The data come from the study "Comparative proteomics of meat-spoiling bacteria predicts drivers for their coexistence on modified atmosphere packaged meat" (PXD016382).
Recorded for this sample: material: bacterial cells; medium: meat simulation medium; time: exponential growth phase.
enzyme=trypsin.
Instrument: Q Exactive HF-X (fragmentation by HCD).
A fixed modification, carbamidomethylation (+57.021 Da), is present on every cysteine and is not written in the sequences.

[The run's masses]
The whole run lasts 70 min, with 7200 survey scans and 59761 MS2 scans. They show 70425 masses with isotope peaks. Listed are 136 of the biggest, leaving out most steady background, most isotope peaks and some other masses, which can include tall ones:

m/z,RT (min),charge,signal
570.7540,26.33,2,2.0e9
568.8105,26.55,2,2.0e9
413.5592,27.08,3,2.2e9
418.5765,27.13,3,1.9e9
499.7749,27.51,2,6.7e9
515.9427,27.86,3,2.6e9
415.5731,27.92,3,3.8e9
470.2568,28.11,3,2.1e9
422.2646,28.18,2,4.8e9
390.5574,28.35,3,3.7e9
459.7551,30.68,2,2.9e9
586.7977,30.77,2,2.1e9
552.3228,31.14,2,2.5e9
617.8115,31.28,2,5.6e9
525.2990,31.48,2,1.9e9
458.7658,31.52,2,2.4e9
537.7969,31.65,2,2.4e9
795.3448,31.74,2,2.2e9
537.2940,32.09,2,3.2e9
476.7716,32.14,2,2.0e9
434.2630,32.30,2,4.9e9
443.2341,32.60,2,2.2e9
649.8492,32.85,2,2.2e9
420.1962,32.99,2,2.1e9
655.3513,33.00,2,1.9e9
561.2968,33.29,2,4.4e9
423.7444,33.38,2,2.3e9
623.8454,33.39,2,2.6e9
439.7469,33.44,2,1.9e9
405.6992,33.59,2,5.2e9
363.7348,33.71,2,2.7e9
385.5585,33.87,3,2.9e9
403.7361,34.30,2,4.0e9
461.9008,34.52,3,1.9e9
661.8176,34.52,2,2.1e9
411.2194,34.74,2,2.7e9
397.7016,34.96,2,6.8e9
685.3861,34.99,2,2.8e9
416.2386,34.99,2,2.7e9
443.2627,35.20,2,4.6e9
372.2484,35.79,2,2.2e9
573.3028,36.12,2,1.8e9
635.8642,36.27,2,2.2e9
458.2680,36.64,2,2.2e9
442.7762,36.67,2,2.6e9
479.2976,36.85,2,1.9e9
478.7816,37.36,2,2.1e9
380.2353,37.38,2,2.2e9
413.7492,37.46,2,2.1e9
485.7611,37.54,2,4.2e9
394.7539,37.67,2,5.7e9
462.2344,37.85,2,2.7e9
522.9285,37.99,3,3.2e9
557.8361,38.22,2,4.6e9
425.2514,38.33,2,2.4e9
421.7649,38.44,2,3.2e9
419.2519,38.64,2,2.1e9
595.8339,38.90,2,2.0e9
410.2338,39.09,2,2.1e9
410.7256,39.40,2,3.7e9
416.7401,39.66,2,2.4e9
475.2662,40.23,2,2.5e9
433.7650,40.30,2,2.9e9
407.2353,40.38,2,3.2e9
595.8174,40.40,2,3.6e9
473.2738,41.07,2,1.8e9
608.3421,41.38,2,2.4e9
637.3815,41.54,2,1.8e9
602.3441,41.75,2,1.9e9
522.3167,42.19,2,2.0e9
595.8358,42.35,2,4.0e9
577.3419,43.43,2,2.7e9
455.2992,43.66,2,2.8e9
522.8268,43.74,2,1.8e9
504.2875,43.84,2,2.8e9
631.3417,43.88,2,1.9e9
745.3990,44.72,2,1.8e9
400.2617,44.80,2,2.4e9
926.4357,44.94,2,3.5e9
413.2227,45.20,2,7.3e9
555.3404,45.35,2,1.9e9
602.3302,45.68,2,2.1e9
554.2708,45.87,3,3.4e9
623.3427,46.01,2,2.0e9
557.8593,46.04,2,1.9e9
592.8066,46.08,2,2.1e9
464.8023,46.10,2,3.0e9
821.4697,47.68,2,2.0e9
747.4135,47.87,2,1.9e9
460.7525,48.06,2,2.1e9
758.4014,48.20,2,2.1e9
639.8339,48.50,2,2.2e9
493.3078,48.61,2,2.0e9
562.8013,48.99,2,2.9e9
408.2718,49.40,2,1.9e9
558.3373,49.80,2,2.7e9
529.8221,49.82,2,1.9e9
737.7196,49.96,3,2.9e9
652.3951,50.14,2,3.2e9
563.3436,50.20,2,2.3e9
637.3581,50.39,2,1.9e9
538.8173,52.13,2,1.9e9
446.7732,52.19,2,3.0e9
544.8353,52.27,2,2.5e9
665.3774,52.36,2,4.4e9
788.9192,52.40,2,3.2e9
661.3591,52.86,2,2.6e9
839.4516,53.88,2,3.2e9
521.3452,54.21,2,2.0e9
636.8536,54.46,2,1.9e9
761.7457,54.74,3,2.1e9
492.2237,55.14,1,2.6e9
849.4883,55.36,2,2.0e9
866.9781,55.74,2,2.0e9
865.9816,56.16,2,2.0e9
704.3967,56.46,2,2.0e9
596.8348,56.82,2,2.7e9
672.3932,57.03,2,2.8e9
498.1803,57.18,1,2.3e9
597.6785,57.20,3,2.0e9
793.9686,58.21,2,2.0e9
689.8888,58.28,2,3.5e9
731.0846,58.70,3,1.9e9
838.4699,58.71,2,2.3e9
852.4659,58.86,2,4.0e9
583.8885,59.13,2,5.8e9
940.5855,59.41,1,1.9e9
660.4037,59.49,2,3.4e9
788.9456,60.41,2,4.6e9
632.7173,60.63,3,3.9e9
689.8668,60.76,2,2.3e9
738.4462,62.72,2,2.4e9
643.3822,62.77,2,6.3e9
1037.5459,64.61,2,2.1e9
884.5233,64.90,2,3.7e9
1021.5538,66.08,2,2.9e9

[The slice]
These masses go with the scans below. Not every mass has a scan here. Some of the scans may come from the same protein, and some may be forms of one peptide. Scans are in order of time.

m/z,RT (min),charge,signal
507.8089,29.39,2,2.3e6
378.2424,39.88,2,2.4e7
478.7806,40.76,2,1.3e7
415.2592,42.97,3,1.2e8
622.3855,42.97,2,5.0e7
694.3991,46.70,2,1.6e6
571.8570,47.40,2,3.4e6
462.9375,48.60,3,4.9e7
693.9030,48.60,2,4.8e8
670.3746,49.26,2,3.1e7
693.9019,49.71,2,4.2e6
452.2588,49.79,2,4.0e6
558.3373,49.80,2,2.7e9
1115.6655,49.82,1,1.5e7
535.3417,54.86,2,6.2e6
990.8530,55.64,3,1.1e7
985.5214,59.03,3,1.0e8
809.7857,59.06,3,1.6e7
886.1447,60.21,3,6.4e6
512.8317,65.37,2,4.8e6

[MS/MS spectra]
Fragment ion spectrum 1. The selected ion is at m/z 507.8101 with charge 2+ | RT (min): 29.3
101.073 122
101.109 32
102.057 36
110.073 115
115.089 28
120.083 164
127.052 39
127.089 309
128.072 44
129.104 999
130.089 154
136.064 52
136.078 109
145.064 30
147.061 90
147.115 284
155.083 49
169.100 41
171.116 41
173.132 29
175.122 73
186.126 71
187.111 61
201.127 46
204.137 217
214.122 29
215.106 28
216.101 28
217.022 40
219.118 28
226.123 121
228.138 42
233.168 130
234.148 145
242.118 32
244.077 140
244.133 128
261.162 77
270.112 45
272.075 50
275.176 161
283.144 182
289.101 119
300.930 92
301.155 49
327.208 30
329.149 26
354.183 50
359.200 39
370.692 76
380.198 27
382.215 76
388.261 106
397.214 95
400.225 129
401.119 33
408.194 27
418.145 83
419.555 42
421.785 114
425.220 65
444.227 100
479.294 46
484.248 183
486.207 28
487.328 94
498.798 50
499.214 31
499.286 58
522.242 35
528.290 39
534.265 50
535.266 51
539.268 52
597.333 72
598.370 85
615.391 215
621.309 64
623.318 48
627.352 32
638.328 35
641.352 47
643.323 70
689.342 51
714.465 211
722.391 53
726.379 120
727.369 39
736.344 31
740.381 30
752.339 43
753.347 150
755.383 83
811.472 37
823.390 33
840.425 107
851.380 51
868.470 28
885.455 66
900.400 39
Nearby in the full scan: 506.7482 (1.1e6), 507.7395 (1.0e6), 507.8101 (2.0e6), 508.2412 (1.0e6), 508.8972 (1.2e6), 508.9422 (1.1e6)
Candidate: GDKVQVLAGK [very strong]
Marked peaks:
147.12: y1
204.14: y2
275.18: y3
388.26: y4
487.33: y5
615.39: y6
714.47: y7
421.79: y8++
479.29: y9++
301.16: b3
400.23: b4
528.29: b5
627.35: b6
811.47: b8
129.10: y1-H2O
130.09: y1-NH3
186.13: y2-H2O
187.11: y2-NH3
598.37: y6-NH3
283.14: b3-H2O
382.22: b4-H2O
145.06: a2
498.80: prec-H2O++
327.21: int(VQV)
101.07: immonium Q
101.11: immonium K

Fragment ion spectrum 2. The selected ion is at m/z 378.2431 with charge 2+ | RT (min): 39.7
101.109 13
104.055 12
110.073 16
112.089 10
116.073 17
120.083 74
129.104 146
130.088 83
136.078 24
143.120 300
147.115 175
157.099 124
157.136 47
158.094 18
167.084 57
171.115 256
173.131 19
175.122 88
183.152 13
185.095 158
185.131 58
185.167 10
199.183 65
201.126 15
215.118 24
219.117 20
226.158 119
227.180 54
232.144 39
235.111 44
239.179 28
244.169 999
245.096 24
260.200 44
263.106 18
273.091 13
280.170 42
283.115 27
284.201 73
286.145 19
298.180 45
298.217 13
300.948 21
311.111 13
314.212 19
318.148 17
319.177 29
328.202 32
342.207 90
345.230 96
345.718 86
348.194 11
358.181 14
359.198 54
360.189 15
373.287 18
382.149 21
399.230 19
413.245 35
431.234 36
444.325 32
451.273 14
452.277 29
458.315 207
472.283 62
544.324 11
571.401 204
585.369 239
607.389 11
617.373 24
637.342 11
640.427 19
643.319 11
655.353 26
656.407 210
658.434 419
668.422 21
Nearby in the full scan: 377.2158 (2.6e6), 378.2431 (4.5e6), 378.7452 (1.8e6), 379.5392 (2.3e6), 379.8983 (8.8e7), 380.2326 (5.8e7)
Candidate: VALLDPK [very strong]
Marked peaks:
147.12: y1
244.17: y2
359.20: y3
472.28: y4
585.37: y5
656.41: y6
171.12: b2
284.20: b3
129.10: y1-H2O
130.09: y1-NH3
226.16: y2-H2O
143.12: a2
157.14: int(AL-CO)
185.13: int(AL)
199.18: int(LL-CO)
227.18: int(LL)
298.22: int(ALL)
342.21: int(LLD)
413.25: int(ALLD)
101.11: immonium K

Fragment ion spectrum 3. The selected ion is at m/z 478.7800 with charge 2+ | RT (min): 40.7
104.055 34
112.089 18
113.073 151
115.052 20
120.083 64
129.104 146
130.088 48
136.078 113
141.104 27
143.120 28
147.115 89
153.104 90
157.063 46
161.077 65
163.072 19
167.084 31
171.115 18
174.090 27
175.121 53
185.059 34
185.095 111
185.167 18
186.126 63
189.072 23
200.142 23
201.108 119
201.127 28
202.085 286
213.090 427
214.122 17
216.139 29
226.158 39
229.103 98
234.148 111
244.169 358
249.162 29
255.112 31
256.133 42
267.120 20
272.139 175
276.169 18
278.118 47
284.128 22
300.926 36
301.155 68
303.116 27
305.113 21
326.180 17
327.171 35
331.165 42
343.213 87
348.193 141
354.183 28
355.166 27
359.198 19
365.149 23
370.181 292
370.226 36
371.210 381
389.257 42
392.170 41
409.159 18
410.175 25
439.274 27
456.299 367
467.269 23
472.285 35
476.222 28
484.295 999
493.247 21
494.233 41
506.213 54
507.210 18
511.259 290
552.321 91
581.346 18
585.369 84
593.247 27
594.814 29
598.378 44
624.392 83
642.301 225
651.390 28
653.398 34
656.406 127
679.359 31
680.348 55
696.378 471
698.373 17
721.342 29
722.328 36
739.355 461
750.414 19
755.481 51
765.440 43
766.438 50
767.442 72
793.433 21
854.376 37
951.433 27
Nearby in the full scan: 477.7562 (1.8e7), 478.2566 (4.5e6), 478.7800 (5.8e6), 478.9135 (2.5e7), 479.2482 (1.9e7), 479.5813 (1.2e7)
Compared with scan 2, the neutral mass is about 201.07 Da heavier. The peaks in common include that scan's y1, y2, y3, y4, y5 and y6.
Candidate: SNVALLDPK [very strong]
Marked peaks:
147.12: y1
244.17: y2
359.20: y3
472.29: y4
585.37: y5
656.41: y6
755.48: y7
202.09: b2
301.16: b3
129.10: y1-H2O
130.09: y1-NH3
226.16: y2-H2O
185.06: b2-NH3
284.13: b3-NH3
354.18: b4-H2O
355.17: b4-NH3
467.27: b5-H2O
174.09: a2

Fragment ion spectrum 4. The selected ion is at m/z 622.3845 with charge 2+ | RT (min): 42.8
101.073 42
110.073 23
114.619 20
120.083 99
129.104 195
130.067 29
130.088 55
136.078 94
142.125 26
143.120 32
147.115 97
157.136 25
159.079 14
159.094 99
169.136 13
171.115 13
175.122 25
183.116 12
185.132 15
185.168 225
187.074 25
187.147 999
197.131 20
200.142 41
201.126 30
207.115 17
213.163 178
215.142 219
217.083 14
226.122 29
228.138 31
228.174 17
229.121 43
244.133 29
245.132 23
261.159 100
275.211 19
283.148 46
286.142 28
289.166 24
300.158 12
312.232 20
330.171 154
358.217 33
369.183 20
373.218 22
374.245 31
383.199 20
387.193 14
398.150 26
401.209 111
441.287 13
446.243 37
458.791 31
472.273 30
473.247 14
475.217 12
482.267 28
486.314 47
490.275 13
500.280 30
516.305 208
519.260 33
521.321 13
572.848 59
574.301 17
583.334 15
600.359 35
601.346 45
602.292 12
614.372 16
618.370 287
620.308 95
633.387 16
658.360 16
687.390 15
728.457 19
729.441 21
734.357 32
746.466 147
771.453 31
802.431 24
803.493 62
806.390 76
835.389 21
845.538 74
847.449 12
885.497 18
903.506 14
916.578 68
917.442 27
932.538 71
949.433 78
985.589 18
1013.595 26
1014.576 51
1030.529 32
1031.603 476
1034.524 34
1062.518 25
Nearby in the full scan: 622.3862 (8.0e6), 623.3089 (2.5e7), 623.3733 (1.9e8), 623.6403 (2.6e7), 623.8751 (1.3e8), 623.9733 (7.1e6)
Candidate: VIVEGINMIKK [very strong]
Marked peaks:
147.12: y1
275.21: y2
633.39: y5
746.47: y6
803.49: y7
932.54: y8
1031.60: y9
516.31: y9++
572.85: y10++
213.16: b2
312.23: b3
129.10: y1-H2O
130.09: y1-NH3
729.44: y6-NH3
1013.60: y9-H2O
1014.58: y9-NH3
185.17: a2
286.14: int(VEG)
300.16: int(EGI)
Likely interfering peptide: TIDAVKPFLNK (2+), giving b2 215.14, y2 261.16, b3 330.17, y3 374.25, b4 401.21, b5 500.28, y5 618.37, y7 845.54, y8 916.58, b9 985.59

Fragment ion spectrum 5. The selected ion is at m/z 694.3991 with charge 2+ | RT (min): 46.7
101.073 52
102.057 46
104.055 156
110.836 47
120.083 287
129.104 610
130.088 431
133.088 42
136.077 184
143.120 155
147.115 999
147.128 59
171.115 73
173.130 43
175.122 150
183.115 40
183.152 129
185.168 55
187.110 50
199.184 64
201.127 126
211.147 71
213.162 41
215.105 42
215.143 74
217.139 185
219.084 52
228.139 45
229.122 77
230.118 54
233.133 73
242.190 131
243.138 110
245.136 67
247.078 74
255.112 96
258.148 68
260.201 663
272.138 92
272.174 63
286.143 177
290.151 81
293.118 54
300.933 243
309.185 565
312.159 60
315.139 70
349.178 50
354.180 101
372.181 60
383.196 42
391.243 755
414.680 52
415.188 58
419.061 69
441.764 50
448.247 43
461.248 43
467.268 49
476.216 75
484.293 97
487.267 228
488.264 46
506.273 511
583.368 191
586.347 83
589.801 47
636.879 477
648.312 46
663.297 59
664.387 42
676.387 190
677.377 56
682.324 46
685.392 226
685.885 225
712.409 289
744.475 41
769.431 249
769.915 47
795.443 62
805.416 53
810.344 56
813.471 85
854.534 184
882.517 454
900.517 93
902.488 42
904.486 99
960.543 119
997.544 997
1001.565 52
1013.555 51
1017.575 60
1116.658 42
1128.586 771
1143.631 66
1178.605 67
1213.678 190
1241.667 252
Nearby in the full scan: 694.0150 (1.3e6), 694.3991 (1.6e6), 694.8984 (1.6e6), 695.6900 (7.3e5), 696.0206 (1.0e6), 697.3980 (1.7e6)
Candidate: DRVIVEGIN[Deamidated]MIK [very strong]
Marked peaks:
147.12: y1
260.20: y2
391.24: y3
506.27: y4
805.42: y7
904.49: y8
1017.58: y9
1116.66: y10
636.88: y11++
272.14: b2
484.29: b4
583.37: b5
712.41: b6
769.43: b7
882.52: b8
441.76: b8++
997.54: b9
1128.59: b10
1241.67: b11
129.10: y1-H2O
130.09: y1-NH3
242.19: y2-H2O
255.11: b2-NH3
354.18: b3-NH3
467.27: b4-NH3
1213.68: a11
685.39: prec-H2O++
685.89: prec-NH3++
143.12: int(GI-CO)
171.12: int(GI)
185.17: int(VI-CO)
201.13: int(VE-CO)
213.16: int(VI)
217.14: int(MI-CO)
219.08: int(N[Deamidated]M-CO)
229.12: int(VE)
245.14: int(MI)
247.08: int(N[Deamidated]M)
286.14: int(VEG)
415.19: int(EGIN[Deamidated])
102.06: immonium E
104.06: immonium M

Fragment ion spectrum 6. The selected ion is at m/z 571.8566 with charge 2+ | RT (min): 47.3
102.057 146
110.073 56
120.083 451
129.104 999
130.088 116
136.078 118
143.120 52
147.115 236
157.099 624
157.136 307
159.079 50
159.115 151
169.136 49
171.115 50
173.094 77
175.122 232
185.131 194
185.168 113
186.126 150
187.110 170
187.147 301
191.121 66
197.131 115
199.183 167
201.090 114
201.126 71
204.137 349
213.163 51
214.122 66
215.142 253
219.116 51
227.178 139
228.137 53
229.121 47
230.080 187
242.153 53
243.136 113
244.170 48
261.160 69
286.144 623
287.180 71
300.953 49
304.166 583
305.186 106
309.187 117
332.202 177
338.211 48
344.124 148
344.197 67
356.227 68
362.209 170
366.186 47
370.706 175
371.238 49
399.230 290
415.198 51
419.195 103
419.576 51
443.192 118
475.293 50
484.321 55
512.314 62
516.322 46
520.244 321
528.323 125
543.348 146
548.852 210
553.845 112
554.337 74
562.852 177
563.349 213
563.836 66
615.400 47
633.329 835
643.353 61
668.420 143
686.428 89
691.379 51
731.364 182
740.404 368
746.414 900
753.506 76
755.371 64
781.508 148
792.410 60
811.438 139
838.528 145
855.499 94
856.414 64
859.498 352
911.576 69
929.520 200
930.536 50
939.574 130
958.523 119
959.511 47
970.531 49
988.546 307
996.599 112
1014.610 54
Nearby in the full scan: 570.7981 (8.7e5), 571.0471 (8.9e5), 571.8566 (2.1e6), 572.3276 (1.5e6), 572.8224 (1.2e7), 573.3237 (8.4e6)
Relative to scan 1, the neutral mass is about 128.09 Da heavier. Shared peaks include scan 1's y1 and y2. Shifted by that mass: that scan's b4 to 528.32 (b5 here), b8 to 939.57 (b9 here).
Candidate: KGDKVQVLAGK [weak]
Marked peaks:
147.12: y1
204.14: y2
244.17: y5++
1014.61: y10
186.13: b2
528.32: b5
939.57: b9
996.60: b10
129.10: y1-H2O
130.09: y1-NH3
187.11: y2-NH3
371.24: y4-NH3
911.58: a9
562.85: prec-H2O++
563.35: prec-NH3++
Likely interfering peptide: GVEIILTDER (2+), giving b2 157.10, y1 175.12, b3 286.14, y2 304.17, b4 399.23, y3 419.20, b5 512.31, y4 520.24, y5 633.33, y6 746.41, y7 859.50, y8 988.55

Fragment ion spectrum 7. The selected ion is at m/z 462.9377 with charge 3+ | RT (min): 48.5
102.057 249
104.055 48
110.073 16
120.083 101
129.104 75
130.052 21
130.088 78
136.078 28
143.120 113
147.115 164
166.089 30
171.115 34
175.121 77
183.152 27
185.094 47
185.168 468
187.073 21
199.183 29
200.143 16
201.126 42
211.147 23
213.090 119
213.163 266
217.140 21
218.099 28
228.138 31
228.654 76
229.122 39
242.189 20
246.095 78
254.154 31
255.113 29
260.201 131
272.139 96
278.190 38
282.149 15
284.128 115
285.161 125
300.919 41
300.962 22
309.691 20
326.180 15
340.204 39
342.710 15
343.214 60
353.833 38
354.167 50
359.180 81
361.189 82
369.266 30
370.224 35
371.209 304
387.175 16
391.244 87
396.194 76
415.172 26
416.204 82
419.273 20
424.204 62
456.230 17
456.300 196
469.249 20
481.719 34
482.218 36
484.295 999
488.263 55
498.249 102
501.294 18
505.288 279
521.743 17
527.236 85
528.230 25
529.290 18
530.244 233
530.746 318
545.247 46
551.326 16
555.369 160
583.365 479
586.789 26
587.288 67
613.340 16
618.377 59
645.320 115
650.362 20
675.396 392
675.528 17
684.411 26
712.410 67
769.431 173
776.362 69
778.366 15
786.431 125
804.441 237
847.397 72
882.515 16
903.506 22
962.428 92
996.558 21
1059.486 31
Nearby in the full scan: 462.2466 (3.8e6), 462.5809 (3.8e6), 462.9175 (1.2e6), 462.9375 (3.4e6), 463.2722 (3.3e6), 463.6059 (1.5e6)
Against scan 5, the neutral mass is about 0.99 Da lighter. The peaks in common include that scan's b4, b5, b6, b7, b8, y1, y2 and y3. Moved by the same mass: scan 5's b9 to 996.56, y4 to 505.29, y7 to 804.44, y8 to 903.51.
Candidate: DRVIVEGINMIK [very strong]
Marked peaks:
147.12: y1
260.20: y2
391.24: y3
505.29: y4
618.38: y5
309.69: y5++
675.40: y6
804.44: y7
903.51: y8
272.14: b2
371.21: b3
484.30: b4
583.37: b5
712.41: b6
769.43: b7
882.52: b8
996.56: b9
129.10: y1-H2O
130.09: y1-NH3
242.19: y2-H2O
488.26: y4-NH3
786.43: y7-H2O
255.11: b2-NH3
343.21: a3
456.30: a4
555.37: a5
684.41: a6
143.12: int(GI-CO)
171.12: int(GI)
187.07: int(EG)
200.14: int(IN-CO)
201.13: int(VE-CO)
218.10: int(NM-CO)
228.14: int(IN)
229.12: int(VE)
246.10: int(NM)
285.16: int(GIN)
359.18: int(INM)
369.27: int(RVI)
416.20: int(GINM)
102.06: immonium E
104.06: immonium M
Likely interfering peptide: VILPDAMFHGER (3+), giving y1 175.12, b2 213.16, y3 361.19, y4 498.25, y5 645.32, y6 776.36, y7 847.40, y8 962.43, y9 1059.49

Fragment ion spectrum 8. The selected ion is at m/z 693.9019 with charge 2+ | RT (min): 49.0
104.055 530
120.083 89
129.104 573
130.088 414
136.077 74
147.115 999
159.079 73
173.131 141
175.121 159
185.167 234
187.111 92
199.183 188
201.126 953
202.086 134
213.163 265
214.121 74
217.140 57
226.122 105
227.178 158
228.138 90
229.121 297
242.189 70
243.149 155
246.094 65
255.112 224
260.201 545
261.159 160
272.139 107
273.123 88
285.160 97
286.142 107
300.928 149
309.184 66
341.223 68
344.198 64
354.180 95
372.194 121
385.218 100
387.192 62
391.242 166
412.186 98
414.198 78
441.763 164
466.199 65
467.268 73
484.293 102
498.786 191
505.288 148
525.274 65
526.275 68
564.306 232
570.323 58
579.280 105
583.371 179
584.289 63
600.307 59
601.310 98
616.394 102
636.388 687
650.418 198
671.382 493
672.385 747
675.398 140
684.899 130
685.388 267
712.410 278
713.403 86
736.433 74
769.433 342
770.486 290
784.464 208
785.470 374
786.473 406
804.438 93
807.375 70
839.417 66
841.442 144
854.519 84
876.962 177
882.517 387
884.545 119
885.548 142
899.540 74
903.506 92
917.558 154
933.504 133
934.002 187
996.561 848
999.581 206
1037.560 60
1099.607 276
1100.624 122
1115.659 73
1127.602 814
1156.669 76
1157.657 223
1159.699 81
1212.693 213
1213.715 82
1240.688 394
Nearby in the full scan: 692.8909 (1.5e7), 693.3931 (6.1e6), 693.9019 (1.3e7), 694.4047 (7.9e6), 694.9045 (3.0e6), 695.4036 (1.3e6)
Same neutral mass as scan 7, at another charge and at about the same time. Recurring here: scan 7's b9, y1, y2, y3, y4, y6, y7 and y8.
Candidate: DRVIVEGINMIK [very strong]
Marked peaks:
147.12: y1
260.20: y2
391.24: y3
505.29: y4
675.40: y6
804.44: y7
903.51: y8
1115.66: y10
636.39: y11++
272.14: b2
484.29: b4
583.37: b5
712.41: b6
769.43: b7
385.22: b7++
882.52: b8
441.76: b8++
996.56: b9
498.79: b9++
1127.60: b10
564.31: b10++
1240.69: b11
129.10: y1-H2O
130.09: y1-NH3
242.19: y2-H2O
255.11: b2-NH3
354.18: b3-NH3
467.27: b4-NH3
854.52: a8
1099.61: a10
1212.69: a11
684.90: prec-H2O++
685.39: prec-NH3++
185.17: int(VI-CO)
213.16: int(VI)
228.14: int(IN)
246.09: int(NM)
285.16: int(GIN)
104.06: immonium M
Likely interfering peptide: DIGTNVLPNAELK (2+), giving b2 229.12, b3 286.14, b4 387.19, b6 600.31, y6 671.38, y7 784.46

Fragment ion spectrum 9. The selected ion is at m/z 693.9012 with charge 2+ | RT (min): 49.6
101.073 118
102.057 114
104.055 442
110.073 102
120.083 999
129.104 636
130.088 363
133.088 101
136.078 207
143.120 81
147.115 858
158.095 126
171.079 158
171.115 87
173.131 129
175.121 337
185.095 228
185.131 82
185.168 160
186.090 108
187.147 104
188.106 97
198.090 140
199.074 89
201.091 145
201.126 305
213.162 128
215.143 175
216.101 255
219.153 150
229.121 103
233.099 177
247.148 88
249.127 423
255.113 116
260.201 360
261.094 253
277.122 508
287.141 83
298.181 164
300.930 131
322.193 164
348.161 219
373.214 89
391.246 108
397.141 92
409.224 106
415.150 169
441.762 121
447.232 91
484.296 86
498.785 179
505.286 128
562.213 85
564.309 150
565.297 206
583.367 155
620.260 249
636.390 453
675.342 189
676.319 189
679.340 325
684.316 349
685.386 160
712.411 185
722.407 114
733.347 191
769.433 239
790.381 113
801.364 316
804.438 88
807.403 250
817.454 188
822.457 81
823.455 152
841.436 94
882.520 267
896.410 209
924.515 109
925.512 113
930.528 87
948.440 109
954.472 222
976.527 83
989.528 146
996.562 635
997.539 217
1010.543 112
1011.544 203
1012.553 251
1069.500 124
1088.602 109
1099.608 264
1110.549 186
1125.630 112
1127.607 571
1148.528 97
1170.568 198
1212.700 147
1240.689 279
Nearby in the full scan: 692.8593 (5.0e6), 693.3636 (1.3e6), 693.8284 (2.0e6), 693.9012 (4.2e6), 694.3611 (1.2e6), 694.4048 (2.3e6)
Same precursor as scan 8. Recurring here: that scan's b10++, b11, y1, y2, y3, y4, y7 and y11++.
Candidate: DRVIVEGINMIK [very strong]
Marked peaks:
147.12: y1
260.20: y2
391.25: y3
505.29: y4
804.44: y7
636.39: y11++
484.30: b4
583.37: b5
712.41: b6
769.43: b7
882.52: b8
441.76: b8++
996.56: b9
498.79: b9++
1127.61: b10
564.31: b10++
1240.69: b11
129.10: y1-H2O
130.09: y1-NH3
255.11: b2-NH3
1099.61: a10
1212.70: a11
685.39: prec-NH3++
102.06: immonium E
104.06: immonium M
Likely interfering peptide: FELTYIGEDGDK (2+), giving b2 277.12, y6 620.26, y7 733.35, y8 896.41, y10 1110.55

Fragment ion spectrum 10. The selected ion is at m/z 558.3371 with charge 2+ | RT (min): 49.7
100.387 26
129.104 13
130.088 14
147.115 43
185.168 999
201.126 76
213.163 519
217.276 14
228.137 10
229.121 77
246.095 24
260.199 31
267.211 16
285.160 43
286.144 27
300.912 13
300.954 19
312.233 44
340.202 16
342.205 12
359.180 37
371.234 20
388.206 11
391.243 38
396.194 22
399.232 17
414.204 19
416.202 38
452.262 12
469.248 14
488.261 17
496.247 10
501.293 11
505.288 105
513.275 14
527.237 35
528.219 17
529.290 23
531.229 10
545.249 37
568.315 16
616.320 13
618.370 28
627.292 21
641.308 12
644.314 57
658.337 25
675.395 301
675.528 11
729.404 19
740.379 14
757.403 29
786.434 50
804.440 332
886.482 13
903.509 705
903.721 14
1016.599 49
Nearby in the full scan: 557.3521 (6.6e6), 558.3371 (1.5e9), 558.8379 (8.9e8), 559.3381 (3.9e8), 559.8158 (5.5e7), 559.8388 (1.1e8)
Relative to scan 4, the neutral mass is about 128.09 Da lighter. Recurring here: that scan's b2, b3 and y1. Moved by the same mass: scan 4's y5 to 505.29 (y4 here), y6 to 618.37 (y5 here), y7 to 675.40 (y6 here), y8 to 804.44 (y7 here), y9 to 903.51 (y8 here).
Candidate: VIVEGINMIK [very strong]
Marked peaks:
147.12: y1
260.20: y2
391.24: y3
505.29: y4
618.37: y5
675.40: y6
804.44: y7
903.51: y8
452.26: y8++
1016.60: y9
213.16: b2
312.23: b3
129.10: y1-H2O
130.09: y1-NH3
488.26: y4-NH3
786.43: y7-H2O
886.48: y8-NH3
185.17: a2
201.13: int(VE-CO)
228.14: int(IN)
229.12: int(VE)
246.10: int(NM)
285.16: int(GIN)
286.14: int(VEG)
342.21: int(IVE)
359.18: int(INM)
399.23: int(IVEG)
414.20: int(EGIN)
416.20: int(GINM)

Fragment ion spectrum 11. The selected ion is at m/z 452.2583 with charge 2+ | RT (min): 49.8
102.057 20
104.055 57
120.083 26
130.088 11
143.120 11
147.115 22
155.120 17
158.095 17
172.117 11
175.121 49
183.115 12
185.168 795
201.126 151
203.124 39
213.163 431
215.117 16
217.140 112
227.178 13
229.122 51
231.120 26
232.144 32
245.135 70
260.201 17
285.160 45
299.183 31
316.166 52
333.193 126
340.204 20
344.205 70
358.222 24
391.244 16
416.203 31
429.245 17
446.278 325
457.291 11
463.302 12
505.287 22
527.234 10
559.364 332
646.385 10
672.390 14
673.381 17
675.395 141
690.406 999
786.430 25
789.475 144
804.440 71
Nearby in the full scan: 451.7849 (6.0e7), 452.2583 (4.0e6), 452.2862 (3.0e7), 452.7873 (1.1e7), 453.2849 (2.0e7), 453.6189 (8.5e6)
Against scan 10, this peptide measures about 212.16 Da lighter. The two peak together, so the shorter may have broken off the longer in the ion source. The peaks in common include that scan's y1, y2, y3, y4, y6 and y7.
Candidate: VEGINMIK [strong]
Marked peaks:
147.12: y1
260.20: y2
391.24: y3
505.29: y4
675.40: y6
804.44: y7
229.12: b2
130.09: y1-NH3
786.43: y7-H2O
201.13: a2
102.06: immonium E
104.06: immonium M

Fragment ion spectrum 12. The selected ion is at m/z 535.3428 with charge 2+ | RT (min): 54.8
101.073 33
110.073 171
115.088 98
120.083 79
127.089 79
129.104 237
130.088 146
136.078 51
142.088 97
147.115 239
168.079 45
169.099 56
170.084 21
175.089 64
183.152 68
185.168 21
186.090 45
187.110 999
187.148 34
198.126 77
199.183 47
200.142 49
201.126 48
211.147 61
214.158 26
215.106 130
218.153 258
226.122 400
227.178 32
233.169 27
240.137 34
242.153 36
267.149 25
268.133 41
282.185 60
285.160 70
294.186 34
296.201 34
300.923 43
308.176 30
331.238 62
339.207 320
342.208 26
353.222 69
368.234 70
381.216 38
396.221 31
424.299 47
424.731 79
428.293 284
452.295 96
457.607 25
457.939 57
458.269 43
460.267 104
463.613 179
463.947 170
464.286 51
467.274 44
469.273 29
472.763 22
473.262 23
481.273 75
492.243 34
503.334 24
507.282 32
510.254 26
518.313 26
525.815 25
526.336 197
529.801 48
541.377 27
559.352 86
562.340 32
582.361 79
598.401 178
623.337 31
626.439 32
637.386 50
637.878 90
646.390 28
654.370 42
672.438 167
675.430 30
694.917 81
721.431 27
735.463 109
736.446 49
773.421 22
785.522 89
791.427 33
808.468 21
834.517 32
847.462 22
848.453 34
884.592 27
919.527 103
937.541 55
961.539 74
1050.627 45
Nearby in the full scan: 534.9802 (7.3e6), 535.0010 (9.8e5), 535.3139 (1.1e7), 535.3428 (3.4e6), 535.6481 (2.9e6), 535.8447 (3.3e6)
Candidate: QGVILS[Formyl]IIAK [strong]
Marked peaks:
147.12: y1
218.15: y2
331.24: y3
559.35: y5
672.44: y6
785.52: y7
884.59: y8
186.09: b2
285.16: b3
129.10: y1-H2O
130.09: y1-NH3
200.14: y2-H2O
201.13: y2-NH3
168.08: b2-H2O
267.15: b3-H2O
268.13: b3-NH3
381.22: b4-NH3
721.43: b7-H2O
834.52: b8-H2O
101.07: a1
526.34: prec-H2O++
342.21: int(ILS[Formyl])

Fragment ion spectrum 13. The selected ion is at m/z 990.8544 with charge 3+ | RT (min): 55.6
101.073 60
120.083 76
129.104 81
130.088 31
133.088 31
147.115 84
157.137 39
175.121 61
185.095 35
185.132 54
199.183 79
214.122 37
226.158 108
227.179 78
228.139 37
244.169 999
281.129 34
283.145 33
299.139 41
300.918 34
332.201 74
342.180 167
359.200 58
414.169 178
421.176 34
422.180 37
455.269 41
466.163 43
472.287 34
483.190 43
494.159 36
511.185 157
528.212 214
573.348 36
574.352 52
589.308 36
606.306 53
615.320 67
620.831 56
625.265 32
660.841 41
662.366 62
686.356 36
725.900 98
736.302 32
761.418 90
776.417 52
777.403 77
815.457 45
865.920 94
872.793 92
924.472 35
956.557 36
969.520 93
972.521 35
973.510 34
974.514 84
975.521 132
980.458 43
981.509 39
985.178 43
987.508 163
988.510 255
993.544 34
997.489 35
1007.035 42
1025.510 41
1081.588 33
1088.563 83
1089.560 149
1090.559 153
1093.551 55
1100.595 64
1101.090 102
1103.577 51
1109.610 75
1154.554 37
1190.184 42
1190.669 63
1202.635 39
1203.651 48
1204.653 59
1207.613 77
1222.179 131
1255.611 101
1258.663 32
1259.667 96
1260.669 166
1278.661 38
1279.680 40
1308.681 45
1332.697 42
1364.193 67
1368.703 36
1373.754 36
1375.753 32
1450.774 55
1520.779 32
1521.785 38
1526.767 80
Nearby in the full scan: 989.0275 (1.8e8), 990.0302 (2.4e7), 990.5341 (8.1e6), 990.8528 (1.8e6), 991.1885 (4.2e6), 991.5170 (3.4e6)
Compared with scan 3, this peptide measures about 2014.00 Da heavier. Shared peaks include that scan's y1, y2, y3 and y4.
Candidate: PSNDNPQGGILNIEAPIHM[Oxidation]SNVALLDPK [very strong]
Marked peaks:
147.12: y1
244.17: y2
359.20: y3
472.29: y4
956.56: y9
620.83: y11++
725.90: y13++
761.42: y14++
1109.61: y21++
1222.18: y23++
185.10: b2
299.14: b3
414.17: b4
528.21: b5
625.27: b6
980.46: b10
1093.55: b11
1364.19: b26++
129.10: y1-H2O
130.09: y1-NH3
226.16: y2-H2O
1101.09: y21-NH3++
281.13: b3-H2O
511.19: b5-NH3
736.30: b7-NH3
969.52: prec-CH4SO+++
985.18: prec-NH3+++
228.14: int(GGI)
283.15: int(PQG)
101.07: immonium Q

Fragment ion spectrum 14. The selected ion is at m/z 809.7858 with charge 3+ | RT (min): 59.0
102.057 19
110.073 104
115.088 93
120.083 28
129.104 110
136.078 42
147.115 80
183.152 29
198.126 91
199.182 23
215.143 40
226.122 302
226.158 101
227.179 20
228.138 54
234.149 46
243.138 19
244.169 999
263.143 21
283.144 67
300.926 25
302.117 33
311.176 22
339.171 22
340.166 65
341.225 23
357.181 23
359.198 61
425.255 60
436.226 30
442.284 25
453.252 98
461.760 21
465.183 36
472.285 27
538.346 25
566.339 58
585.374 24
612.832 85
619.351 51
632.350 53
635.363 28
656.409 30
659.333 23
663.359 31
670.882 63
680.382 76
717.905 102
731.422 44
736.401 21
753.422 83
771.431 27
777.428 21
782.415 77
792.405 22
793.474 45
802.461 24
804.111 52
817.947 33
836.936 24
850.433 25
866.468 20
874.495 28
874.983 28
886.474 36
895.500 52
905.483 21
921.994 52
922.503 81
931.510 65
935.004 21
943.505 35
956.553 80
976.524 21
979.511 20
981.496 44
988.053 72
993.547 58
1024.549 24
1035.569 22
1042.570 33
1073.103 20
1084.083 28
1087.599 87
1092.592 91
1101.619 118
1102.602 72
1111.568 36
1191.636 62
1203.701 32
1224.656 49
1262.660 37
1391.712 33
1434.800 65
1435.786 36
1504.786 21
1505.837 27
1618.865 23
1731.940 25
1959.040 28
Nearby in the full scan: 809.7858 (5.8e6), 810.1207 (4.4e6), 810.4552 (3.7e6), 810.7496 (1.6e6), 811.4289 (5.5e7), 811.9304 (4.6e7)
Against scan 3, the neutral mass is about 1470.79 Da heavier. Recurring here: that scan's y1, y2, y3, y4, y5 and y6.
Candidate: PQGGILNIEAPIHMSNVALLDPK [very strong]
Marked peaks:
147.12: y1
244.17: y2
359.20: y3
472.29: y4
585.37: y5
656.41: y6
956.55: y9
1087.60: y10
1224.66: y11
612.83: y11++
1434.80: y13
717.91: y13++
1505.84: y14
753.42: y14++
817.95: y15++
874.50: y16++
931.51: y17++
988.05: y18++
1073.10: y20++
1101.62: y21++
777.43: y22+++
226.12: b2
283.14: b3
340.17: b4
453.25: b5
566.34: b6
680.38: b7
793.47: b8
993.55: b10
1203.70: b12
670.88: b13++
736.40: b14++
836.94: b16++
886.47: b17++
921.99: b18++
1092.59: b21++
129.10: y1-H2O
226.16: y2-H2O
436.23: b5-NH3
663.36: b7-NH3
905.48: b9-NH3
976.52: b10-NH3
1084.08: b21-NH3++
198.13: a2
425.26: a5
538.35: a6
804.11: prec-NH3+++
199.18: int(IL-CO)
215.14: int(IE-CO)
227.18: int(IL)
228.14: int(LN)
243.14: int(IE)
339.17: int(NIE-H2O)
341.23: int(ILN)
357.18: int(NIE)
102.06: immonium E
110.07: immonium H
922.50: b18++ M+1

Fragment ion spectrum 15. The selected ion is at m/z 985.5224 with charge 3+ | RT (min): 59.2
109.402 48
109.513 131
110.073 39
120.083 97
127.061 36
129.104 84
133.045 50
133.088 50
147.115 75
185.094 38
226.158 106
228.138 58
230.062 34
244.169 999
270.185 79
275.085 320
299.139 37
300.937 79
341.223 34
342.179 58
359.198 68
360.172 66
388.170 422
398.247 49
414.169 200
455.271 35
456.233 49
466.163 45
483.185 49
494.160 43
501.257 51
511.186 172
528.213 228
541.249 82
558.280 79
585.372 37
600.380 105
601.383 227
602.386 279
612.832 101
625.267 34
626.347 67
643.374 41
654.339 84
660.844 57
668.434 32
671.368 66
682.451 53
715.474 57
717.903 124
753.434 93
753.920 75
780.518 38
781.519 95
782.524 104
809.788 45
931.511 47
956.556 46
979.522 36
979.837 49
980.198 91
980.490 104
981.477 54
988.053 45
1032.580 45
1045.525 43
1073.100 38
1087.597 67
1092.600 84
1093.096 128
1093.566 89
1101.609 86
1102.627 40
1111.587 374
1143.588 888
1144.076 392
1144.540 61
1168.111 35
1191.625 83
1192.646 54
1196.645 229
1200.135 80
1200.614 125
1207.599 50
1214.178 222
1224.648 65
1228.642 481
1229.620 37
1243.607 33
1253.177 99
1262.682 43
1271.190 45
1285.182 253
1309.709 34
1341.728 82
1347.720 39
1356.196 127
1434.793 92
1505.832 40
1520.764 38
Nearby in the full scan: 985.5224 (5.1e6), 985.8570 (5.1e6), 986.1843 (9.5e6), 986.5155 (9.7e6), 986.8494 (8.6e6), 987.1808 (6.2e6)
Against scan 13, this peptide measures about 16.00 Da lighter. Shared peaks include that scan's b3, b4, b5, b6, y1, y2, y3 and y9. Moved by the same mass, divided by the ion's charge: scan 13's b26++ to 1356.20, y11++ to 612.83, y13++ to 717.90, y21++ to 1101.61, y23++ to 1214.18.
Candidate: PSNDNPQGGILNIEAPIHMSNVALLDPK [very strong]
Marked peaks:
147.12: y1
244.17: y2
359.20: y3
585.37: y5
956.56: y9
1087.60: y10
1224.65: y11
612.83: y11++
1434.79: y13
717.90: y13++
1505.83: y14
931.51: y17++
988.05: y18++
1073.10: y20++
1101.61: y21++
1214.18: y23++
1271.19: y24++
185.09: b2
299.14: b3
414.17: b4
528.21: b5
625.27: b6
1520.76: b15
1356.20: b26++
129.10: y1-H2O
226.16: y2-H2O
1093.10: y21-NH3++
1262.68: y24-NH3++
511.19: b5-NH3
979.52: prec-H2O+++
979.84: prec-NH3+++
228.14: int(GGI)
341.22: int(ILN)
398.25: int(GILN)
110.07: immonium H

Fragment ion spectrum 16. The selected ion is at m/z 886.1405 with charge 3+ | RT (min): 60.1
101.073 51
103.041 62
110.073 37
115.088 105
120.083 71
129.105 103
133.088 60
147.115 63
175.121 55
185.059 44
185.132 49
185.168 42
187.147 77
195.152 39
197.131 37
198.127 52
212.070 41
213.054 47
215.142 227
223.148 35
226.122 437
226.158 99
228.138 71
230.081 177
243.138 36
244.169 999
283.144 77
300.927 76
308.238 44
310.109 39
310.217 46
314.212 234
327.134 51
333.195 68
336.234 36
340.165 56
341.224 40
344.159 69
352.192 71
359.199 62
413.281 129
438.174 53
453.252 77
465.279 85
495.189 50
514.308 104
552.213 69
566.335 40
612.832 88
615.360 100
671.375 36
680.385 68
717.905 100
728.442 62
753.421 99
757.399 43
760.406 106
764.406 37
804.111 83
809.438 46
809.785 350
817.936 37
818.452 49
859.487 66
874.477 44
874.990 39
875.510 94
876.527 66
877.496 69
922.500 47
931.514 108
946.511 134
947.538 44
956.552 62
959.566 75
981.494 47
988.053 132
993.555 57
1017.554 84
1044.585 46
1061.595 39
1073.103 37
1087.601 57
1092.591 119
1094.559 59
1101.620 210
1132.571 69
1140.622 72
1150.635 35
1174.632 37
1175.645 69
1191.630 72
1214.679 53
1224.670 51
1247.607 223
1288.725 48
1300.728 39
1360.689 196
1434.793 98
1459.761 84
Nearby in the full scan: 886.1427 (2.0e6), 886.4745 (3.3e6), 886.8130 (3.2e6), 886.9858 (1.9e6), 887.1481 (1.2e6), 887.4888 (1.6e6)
Compared with scan 14, the neutral mass is about 229.06 Da heavier. Shared peaks include that scan's y13++, y14++, y15++, y16++, y17++, y18++, y20++ and y21++.
Candidate: DNPQGGILNIEAPIHMSNVALLDPK [very strong]
Marked peaks:
147.12: y1
244.17: y2
359.20: y3
956.55: y9
1087.60: y10
1224.67: y11
612.83: y11++
1434.79: y13
717.91: y13++
753.42: y14++
817.94: y15++
874.48: y16++
931.51: y17++
988.05: y18++
1044.59: y19++
1073.10: y20++
1101.62: y21++
809.79: y23+++
230.08: b2
327.13: b3
129.11: y1-H2O
226.16: y2-H2O
809.44: y15-NH3++
922.50: y17-H2O++
212.07: b2-H2O
213.05: b2-NH3
310.11: b3-NH3
438.17: b4-NH3
495.19: b5-NH3
552.21: b6-NH3
1140.62: b22-H2O++
228.14: int(GGI)
283.14: int(PQG)
340.17: int(NPQ)
341.22: int(ILN)
453.25: int(PQGGI)
566.34: int(PQGGIL)
101.07: immonium Q
110.07: immonium H

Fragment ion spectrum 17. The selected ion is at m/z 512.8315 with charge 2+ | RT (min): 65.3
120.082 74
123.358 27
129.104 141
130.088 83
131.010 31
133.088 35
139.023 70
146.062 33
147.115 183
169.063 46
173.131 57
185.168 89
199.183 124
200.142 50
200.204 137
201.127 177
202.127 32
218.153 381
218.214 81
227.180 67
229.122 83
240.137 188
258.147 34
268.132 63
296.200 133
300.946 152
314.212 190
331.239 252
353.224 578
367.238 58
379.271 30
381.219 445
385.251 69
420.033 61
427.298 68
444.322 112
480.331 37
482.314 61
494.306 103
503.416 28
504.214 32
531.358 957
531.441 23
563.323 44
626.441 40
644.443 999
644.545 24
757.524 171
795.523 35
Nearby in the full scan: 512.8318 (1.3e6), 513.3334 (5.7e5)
Relative to scan 12, the neutral mass is about 45.02 Da lighter. The peaks in common include scan 12's y1, y2 and y3.
Candidate: [Gln->pyro-Glu]-QGVILSIIAK [very strong]
Marked peaks:
147.12: y1
218.15: y2
331.24: y3
444.32: y4
531.36: y5
644.44: y6
757.52: y7
379.27: y7++
169.06: b2
268.13: b3
381.22: b4
494.31: b5
129.10: y1-H2O
130.09: y1-NH3
200.14: y2-H2O
201.13: y2-NH3
314.21: y3-NH3
427.30: y4-NH3
563.32: b6-H2O
240.14: a3
353.22: a4
199.18: int(IL-CO)
227.18: int(IL)
385.25: int(SIIA)

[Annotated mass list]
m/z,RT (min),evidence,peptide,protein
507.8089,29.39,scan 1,GDKVQVLAGK,rplX
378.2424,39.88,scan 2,VALLDPK,rplX
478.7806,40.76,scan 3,SNVALLDPK,rplX
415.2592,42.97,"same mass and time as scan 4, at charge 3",VIVEGINMIKK,rplX
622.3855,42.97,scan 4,VIVEGINMIKK,rplX
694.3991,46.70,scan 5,DRVIVEGIN[Deamidated]MIK,rplX
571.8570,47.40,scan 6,KGDKVQVLAGK (uncertain),"rplX, if the peptide is right"
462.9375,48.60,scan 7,DRVIVEGINMIK,rplX
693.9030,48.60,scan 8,DRVIVEGINMIK,rplX
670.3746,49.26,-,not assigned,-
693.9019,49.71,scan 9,DRVIVEGINMIK,rplX
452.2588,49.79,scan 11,VEGINMIK,rplX
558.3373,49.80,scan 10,VIVEGINMIK,rplX
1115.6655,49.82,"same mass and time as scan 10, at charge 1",VIVEGINMIK,rplX
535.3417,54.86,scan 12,QGVILS[Formyl]IIAK,rplX
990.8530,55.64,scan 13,PSNDNPQGGILNIEAPIHM[Oxidation]SNVALLDPK,rplX
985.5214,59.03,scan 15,PSNDNPQGGILNIEAPIHMSNVALLDPK,rplX
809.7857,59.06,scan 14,PQGGILNIEAPIHMSNVALLDPK,rplX
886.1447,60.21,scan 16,DNPQGGILNIEAPIHMSNVALLDPK,rplX
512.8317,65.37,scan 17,[Gln->pyro-Glu]-QGVILSIIAK,rplX

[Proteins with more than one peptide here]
- Scans 1, 2, 3, 4, 5, 7, 8, 9, 10, 11, 12, 13, 14, 15, 16 and 17: 11 peptides of Large ribosomal subunit protein uL24 (rplX, A0A1D2JVC5). These scans cover residues 6-15, 20-29, 31-43 and 47-74 of its 102 residues. Scan 6 may belong here too.